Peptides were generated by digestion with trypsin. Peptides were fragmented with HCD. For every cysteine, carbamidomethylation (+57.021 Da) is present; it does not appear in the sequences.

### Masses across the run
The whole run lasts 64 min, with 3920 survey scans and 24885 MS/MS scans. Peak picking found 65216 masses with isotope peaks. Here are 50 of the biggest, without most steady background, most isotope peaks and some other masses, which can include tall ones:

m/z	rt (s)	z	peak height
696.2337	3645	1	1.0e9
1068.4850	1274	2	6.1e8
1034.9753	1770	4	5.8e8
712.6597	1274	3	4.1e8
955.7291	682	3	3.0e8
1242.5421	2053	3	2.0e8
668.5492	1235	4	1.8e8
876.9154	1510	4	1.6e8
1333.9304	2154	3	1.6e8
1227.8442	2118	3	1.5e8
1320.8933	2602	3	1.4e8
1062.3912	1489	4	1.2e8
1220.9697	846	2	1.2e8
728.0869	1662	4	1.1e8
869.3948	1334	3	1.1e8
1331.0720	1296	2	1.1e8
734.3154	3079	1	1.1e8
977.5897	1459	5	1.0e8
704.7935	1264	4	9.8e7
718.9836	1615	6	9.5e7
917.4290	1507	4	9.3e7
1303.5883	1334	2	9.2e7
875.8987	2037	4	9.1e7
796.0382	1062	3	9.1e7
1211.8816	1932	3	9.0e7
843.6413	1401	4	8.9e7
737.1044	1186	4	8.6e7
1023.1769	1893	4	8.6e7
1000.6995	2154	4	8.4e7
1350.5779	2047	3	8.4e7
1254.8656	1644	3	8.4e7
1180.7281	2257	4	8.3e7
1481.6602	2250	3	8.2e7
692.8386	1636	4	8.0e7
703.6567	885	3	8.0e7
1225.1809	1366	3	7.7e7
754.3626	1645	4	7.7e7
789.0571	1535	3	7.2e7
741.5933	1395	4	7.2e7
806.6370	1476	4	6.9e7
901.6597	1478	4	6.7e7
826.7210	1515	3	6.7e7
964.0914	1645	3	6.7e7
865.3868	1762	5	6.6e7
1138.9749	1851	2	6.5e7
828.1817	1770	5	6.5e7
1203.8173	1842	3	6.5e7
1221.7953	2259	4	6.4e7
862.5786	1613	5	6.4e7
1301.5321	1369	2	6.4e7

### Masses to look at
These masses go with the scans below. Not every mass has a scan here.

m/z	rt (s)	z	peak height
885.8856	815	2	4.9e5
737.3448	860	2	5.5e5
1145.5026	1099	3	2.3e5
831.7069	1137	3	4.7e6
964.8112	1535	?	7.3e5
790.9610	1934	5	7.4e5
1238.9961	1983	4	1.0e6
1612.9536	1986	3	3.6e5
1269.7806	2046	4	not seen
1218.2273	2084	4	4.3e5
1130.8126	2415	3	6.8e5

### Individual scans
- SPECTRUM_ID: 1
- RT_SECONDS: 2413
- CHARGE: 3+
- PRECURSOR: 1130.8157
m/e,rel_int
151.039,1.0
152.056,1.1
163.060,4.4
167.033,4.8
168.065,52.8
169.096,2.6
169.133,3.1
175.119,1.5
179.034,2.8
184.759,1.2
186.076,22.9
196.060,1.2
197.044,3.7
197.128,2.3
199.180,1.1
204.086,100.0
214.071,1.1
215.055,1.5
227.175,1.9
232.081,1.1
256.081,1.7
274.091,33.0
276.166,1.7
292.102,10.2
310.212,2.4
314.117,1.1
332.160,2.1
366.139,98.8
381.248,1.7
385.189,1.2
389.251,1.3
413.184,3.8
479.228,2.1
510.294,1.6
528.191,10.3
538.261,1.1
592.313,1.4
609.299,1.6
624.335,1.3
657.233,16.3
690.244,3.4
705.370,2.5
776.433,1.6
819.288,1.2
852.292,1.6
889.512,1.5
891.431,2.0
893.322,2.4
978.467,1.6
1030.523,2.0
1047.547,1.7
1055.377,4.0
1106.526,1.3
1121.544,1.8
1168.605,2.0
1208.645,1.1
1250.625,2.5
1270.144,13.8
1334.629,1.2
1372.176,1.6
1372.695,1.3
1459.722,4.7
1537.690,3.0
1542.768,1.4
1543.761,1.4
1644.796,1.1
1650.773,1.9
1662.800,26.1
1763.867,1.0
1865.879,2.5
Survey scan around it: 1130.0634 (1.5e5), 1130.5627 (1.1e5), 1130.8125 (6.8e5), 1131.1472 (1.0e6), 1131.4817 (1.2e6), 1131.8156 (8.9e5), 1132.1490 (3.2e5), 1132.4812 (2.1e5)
Assignments: no ion series assigned
Candidate: none found

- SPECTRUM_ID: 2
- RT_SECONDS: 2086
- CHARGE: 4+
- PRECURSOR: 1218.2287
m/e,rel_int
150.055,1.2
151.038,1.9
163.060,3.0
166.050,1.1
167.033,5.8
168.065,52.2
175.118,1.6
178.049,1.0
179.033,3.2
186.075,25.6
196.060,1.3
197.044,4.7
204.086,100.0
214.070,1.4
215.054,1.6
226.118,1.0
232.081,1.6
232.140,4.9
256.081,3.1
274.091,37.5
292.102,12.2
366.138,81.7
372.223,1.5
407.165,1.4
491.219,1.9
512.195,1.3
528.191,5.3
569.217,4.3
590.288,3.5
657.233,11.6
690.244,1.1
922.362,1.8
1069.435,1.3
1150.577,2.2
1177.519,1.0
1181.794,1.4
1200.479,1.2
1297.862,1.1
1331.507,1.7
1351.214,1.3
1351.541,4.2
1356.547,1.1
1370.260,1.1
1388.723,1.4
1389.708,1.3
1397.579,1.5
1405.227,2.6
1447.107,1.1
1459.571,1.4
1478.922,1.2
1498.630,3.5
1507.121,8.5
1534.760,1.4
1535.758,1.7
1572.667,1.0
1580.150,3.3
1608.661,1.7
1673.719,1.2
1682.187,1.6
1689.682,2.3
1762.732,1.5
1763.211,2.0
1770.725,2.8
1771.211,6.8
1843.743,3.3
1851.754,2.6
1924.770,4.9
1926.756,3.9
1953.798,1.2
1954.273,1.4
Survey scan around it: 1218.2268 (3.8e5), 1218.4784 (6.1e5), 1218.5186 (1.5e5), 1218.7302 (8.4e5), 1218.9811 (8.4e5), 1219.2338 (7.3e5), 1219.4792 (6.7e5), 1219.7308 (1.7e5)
Assignments: 175.118 [y1] | 232.140 [y2] | 491.219 [y5] | 590.288 [y6] | 922.362 [y9] | 168.065 [ox HexNAc-2H2O] | 186.075 [ox HexNAc-H2O] | 204.086 [ox HexNAc] | 274.091 [ox NeuAc-H2O] | 292.102 [ox NeuAc] | 366.138 [ox HexHexNAc] | 528.191 [ox Hex2HexNAc] | 657.233 [ox HexHexNAcNeuAc] | 1397.579 [Y0²⁺] | 1762.732 [Y4²⁺] | 1843.743 [Y5²⁺]
Candidate: YYNQSEGGSHTIQLMYGCDVGSDGR carrying about 2076 Da of N-glycan of unsettled composition (90%)

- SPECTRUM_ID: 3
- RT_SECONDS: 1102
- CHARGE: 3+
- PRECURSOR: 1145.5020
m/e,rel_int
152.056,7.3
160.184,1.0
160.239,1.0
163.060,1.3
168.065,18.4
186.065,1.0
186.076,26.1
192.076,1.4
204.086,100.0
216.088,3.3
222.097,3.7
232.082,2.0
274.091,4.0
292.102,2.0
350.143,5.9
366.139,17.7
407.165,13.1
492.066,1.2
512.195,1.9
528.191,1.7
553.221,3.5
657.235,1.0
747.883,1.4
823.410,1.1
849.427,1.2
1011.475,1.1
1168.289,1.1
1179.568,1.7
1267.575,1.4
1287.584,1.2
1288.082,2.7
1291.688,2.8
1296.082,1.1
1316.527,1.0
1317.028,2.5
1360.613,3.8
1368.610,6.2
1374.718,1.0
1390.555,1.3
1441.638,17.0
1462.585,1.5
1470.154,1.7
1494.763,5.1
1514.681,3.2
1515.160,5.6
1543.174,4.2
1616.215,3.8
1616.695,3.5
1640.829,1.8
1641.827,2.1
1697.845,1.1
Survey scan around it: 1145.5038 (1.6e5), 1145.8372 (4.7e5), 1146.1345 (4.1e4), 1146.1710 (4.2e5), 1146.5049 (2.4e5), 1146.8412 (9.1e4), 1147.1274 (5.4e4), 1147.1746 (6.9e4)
Assignments: no ion series assigned
Candidate: no reliable match

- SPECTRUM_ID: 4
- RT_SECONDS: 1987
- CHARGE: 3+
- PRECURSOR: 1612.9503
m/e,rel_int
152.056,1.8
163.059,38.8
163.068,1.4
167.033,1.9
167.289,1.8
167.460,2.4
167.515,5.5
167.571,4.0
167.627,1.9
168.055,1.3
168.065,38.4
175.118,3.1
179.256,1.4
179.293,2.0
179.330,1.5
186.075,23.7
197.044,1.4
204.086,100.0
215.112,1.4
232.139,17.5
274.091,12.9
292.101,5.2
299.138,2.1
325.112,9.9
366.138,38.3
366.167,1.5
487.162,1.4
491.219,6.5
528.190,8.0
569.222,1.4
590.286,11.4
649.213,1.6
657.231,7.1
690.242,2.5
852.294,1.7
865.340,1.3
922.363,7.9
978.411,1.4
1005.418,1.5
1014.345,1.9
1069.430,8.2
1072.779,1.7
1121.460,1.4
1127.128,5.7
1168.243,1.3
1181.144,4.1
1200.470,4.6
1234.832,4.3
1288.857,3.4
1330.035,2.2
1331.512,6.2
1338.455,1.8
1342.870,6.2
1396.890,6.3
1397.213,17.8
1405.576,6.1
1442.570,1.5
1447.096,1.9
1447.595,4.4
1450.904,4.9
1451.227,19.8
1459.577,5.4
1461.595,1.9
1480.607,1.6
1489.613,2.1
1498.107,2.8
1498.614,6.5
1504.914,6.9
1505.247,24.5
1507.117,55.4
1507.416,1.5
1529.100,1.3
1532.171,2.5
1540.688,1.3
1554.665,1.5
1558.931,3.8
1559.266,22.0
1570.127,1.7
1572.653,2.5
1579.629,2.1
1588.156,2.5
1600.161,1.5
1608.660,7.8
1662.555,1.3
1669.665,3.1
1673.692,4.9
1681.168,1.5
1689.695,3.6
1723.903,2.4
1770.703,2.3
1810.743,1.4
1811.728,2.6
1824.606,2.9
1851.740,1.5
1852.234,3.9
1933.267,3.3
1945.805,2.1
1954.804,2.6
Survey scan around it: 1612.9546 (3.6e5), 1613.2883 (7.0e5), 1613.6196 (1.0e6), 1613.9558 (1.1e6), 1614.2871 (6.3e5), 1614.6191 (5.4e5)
Assignments: 175.118 [y1] | 232.139 [y2] | 491.219 [y5] | 590.286 [y6] | 865.340 [y8] | 922.363 [y9] | 215.112 [y2-NH3] | 299.138 [a2] | 168.065 [ox HexNAc-2H2O] | 186.075 [ox HexNAc-H2O] | 204.086 [ox HexNAc] | 366.138 [ox HexHexNAc] | 528.190 [ox Hex2HexNAc] | 1072.779 [Y2³⁺] | 1234.832 [Y5³⁺] | 1405.576 [Y0²⁺] | 1507.117 [Y1²⁺] | 1608.660 [Y2²⁺] | 1689.695 [Y3²⁺] | 1770.703 [Y4²⁺] | 1851.740 [Y5²⁺] | 1852.234 [Y5²⁺ iso1]
Candidate: YYNQSEGGSHTIQLM[+15.9949]YGCDVGSDGR carrying about 2027 Da of N-glycan of unsettled composition (90%)

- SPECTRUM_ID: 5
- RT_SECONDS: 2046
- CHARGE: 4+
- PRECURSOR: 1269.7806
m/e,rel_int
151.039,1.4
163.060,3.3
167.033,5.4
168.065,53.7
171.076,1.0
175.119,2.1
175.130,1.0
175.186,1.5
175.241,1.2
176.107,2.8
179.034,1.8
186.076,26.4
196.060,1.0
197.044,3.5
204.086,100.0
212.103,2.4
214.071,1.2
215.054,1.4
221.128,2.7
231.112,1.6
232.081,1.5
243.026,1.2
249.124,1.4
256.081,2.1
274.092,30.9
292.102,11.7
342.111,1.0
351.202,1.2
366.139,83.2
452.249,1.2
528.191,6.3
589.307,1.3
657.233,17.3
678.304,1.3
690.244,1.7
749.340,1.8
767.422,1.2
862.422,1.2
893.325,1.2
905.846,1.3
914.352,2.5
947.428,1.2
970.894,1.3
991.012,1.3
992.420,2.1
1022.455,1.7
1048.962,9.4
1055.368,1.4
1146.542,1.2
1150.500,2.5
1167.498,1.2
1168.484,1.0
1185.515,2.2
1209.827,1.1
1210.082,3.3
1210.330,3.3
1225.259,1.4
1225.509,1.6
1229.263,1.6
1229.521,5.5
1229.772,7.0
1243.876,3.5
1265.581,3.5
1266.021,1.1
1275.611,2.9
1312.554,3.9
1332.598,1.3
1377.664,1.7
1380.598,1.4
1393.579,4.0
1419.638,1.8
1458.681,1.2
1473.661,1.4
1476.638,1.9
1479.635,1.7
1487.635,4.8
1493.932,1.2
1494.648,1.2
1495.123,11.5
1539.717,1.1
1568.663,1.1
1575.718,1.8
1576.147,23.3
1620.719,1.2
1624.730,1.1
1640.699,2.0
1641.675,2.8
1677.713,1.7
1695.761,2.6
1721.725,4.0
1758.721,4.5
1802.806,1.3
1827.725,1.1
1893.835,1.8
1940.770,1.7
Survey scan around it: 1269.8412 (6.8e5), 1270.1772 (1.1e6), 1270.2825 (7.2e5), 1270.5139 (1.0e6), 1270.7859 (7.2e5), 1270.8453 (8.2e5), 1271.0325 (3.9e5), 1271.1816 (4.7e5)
Assignments: no ion series assigned
Candidate: no confident match

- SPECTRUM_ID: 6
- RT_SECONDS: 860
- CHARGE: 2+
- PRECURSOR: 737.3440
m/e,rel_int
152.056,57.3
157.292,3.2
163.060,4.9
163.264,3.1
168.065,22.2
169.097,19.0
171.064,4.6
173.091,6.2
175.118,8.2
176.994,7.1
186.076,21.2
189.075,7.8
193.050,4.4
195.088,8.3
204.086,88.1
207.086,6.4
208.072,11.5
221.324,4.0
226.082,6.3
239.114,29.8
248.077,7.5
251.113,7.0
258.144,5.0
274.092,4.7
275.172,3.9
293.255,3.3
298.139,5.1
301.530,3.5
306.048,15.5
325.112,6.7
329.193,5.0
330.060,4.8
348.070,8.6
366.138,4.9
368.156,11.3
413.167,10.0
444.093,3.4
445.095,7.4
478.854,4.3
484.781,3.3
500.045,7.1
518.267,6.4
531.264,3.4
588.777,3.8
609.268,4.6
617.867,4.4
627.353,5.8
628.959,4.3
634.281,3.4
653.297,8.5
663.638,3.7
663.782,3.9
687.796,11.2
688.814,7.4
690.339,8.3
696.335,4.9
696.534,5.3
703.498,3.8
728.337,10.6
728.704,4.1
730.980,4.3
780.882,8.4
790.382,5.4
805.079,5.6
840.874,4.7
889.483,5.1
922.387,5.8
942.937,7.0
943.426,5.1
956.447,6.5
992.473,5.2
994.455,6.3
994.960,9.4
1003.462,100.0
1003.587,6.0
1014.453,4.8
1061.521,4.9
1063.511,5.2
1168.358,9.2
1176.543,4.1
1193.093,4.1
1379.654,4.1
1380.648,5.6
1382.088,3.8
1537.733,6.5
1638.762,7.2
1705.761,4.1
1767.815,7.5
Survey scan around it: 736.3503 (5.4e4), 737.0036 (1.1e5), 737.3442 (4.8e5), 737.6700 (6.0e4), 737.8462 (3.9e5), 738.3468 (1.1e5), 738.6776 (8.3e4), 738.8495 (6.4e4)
Assignments: 275.172 [y2] | 690.339 [y6] | 889.483 [y8] | 1061.521 [y10] | 531.264 [y10²⁺] | 1176.543 [y11] | 588.777 [y11²⁺] | 653.297 [y12²⁺] | 688.814 [y13²⁺] | 169.097 [b2] | 298.139 [b3] | 413.167 [b4] | 258.144 [y2-NH3] | 728.337 [precursor-H2O²⁺]
Candidate: PAEDGDAKTDQAQK (80%); or other (20%)

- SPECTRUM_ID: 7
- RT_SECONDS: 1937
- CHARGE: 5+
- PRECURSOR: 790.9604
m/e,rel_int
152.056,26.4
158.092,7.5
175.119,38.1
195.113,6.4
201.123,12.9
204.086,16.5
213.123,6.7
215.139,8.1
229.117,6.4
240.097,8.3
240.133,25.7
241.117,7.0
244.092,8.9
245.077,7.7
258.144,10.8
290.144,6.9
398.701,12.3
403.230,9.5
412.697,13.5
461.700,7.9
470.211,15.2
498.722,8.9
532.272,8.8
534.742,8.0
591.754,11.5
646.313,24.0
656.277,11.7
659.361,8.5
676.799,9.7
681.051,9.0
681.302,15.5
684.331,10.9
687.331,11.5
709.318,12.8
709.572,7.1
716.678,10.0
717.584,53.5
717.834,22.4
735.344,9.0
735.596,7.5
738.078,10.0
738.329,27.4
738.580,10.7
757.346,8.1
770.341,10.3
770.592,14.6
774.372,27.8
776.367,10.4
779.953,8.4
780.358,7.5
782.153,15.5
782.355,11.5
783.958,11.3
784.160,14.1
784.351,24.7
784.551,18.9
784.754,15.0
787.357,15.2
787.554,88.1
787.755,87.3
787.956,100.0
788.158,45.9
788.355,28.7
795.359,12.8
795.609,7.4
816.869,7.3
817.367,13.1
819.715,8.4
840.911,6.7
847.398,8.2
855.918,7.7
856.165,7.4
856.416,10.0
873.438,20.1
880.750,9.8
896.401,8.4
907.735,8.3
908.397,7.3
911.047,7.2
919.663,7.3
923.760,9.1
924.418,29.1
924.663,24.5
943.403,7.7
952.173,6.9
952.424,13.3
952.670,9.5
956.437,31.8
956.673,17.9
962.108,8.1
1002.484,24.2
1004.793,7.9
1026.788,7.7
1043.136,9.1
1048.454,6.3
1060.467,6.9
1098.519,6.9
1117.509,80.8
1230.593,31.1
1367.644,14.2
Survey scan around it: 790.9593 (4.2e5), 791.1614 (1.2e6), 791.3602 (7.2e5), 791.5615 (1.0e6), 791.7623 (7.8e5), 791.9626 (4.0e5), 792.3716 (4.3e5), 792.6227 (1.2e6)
Assignments: 175.119 [y1] | 290.144 [y2] | 403.230 [y3] | 532.272 [y4] | 646.313 [y5] | 774.372 [y6] | 873.438 [y7] | 1002.484 [y8] | 1117.509 [y9] | 1230.593 [y10] | 1367.644 [y11] | 684.331 [y11²⁺] | 840.911 [y14²⁺] | 880.750 [y22³⁺] | 923.760 [y23³⁺] | 962.108 [y24³⁺] | 1004.793 [y26³⁺] | 1043.136 [y27³⁺] | 258.144 [b2] | 687.331 [b6] | 412.697 [b7²⁺] | 470.211 [b8²⁺] | 498.722 [b9²⁺] | 591.754 [b11²⁺] | 656.277 [b12²⁺] | 943.403 [b17²⁺] | 907.735 [b24³⁺] | 1026.788 [b27³⁺] | 158.092 [y1-NH3] | 757.346 [y6-NH3] | 856.416 [y7-NH3] | 240.133 [b2-H2O] | 241.117 [b2-NH3] | 461.700 [b8-NH3²⁺] | 787.357 [precursor-H2O⁵⁺] | 787.554 [precursor-NH3⁵⁺] | 244.092 [DGA internal] | 787.755 [precursor-NH3⁵⁺ iso1] | 787.956 [precursor-NH3⁵⁺ iso2] | 788.158 [precursor-NH3⁵⁺ iso3]
Candidate: KELN[+0.9840]SNHDGADETSEKEQQEAIEHIDEVQNEIDR (50%); or KELNSN[+0.9840]HDGADETSEKEQQEAIEHIDEVQNEIDR (45%)
The site of the modification is ambiguous.

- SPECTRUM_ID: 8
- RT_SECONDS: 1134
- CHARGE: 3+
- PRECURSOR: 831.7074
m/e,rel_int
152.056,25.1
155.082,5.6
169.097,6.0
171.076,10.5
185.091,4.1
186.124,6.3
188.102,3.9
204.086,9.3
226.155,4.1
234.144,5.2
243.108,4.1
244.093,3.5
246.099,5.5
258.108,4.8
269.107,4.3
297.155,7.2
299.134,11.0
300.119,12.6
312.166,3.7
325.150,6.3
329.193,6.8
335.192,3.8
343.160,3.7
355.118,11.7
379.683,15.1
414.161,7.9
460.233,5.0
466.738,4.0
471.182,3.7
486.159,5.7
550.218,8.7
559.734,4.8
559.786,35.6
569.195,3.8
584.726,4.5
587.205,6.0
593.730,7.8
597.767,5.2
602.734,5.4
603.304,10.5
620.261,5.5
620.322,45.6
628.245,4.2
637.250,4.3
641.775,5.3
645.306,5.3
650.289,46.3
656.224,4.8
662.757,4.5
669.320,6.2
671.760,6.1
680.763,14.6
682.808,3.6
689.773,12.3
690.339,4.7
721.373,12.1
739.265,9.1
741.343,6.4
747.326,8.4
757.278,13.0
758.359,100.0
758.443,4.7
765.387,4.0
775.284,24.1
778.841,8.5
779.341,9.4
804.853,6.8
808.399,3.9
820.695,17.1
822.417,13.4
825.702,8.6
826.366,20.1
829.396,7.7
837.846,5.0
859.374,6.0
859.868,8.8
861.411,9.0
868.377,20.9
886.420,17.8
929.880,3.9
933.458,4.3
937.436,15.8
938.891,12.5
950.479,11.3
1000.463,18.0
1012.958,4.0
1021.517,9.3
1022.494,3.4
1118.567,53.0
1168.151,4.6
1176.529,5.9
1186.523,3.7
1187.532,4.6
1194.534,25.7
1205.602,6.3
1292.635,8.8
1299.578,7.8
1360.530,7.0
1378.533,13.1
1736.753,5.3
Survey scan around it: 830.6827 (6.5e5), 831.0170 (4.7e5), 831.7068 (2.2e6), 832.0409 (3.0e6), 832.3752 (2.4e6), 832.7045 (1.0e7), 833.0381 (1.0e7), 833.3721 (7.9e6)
Assignments: 861.411 [y8] | 466.738 [y9²⁺] | 1299.578 [y12] | 650.289 [y12²⁺] | 826.366 [y15²⁺] | 1194.534 [b11] | 597.767 [b11²⁺] | 641.775 [y12-NH3²⁺] | 1176.529 [b11-H2O] | 825.702 [precursor-H2O³⁺]
Candidate: GTPHSHQPQHSDHDASNSGMLPR (60%); or other (40%)
Likely also present: GCHMTSTPGSTSSSPAQTTPSTTSK [z=3] - 234.144 [y2] | 335.192 [y3] | 355.118 [b3] | 486.159 [b4] | 587.205 [b5] | 620.322 [y6] | 721.373 [y7] | 775.284 [b7] | 822.417 [y8] | 950.479 [y9] | 1021.517 [y10] | 1118.567 [y11] | 1205.602 [y12] | 1292.635 [y13] | 1378.533 [b14]

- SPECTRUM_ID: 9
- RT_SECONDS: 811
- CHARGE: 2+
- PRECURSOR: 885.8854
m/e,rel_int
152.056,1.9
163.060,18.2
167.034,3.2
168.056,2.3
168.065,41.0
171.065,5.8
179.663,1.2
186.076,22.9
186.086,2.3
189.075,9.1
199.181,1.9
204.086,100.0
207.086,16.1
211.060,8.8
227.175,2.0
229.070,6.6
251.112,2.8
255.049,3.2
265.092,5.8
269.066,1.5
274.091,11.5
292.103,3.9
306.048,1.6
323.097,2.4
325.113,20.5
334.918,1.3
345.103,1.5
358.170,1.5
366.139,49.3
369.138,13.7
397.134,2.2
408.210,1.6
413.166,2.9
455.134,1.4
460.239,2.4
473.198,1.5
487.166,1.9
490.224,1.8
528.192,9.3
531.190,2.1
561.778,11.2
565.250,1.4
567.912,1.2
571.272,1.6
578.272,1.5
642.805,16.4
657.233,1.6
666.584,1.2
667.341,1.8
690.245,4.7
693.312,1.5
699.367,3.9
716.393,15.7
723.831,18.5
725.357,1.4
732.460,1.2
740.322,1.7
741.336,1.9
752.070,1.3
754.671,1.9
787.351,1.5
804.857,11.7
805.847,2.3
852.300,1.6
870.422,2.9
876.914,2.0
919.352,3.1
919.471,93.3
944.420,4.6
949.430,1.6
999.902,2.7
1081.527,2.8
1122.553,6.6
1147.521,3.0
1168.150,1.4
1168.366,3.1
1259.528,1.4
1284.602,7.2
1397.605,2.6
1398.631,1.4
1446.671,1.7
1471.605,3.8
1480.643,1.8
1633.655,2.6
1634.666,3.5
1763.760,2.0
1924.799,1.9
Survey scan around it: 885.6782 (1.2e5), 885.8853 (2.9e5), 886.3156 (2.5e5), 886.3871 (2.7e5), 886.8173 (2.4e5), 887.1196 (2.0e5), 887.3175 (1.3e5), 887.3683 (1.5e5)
Assignments: 186.086 [b2] | 473.198 [b5] | 168.065 [ox HexNAc-2H2O] | 186.076 [ox HexNAc-H2O] | 204.086 [ox HexNAc] | 366.139 [ox HexHexNAc] | 528.192 [ox Hex2HexNAc] | 642.805 [Y2+Fuc²⁺] | 1081.527 [Y1+Fuc] | 1284.602 [Y2+Fuc]
Candidate: NASAELK, glycosylated (about 1038 Da of glycan, composition uncertain) (90%)

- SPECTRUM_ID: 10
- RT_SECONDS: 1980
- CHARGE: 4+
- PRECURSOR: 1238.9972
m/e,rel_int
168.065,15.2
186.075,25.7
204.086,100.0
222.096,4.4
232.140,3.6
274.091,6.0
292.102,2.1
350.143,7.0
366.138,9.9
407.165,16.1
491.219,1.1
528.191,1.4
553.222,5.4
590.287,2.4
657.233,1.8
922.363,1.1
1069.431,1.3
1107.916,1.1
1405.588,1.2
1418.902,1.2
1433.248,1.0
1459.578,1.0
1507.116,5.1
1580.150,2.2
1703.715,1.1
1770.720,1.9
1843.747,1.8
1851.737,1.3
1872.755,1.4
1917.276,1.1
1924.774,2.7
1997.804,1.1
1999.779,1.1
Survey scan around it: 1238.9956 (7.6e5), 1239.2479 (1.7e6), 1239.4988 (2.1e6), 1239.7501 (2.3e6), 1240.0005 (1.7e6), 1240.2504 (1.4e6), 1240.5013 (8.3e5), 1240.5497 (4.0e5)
Assignments: no ion series assigned
Candidate: no reliable match

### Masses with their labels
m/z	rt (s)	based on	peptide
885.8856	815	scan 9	NASAELK plus an N-glycan near 1038 Da; its composition is open
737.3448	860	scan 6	PAEDGDAKTDQAQK (uncertain)
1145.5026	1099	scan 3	unknown
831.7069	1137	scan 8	GTPHSHQPQHSDHDASNSGMLPR (uncertain)
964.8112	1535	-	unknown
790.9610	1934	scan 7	KELN[+0.9840]SNHDGADETSEKEQQEAIEHIDEVQNEIDR (site uncertain)
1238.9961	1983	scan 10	unknown
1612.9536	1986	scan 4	YYNQSEGGSHTIQLM[+15.9949]YGCDVGSDGR with an N-glycan of about 2027 Da, composition not settled
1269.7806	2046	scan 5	unknown
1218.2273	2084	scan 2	YYNQSEGGSHTIQLMYGCDVGSDGR carrying about 2076 Da of N-glycan of unsettled composition
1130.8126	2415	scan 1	unknown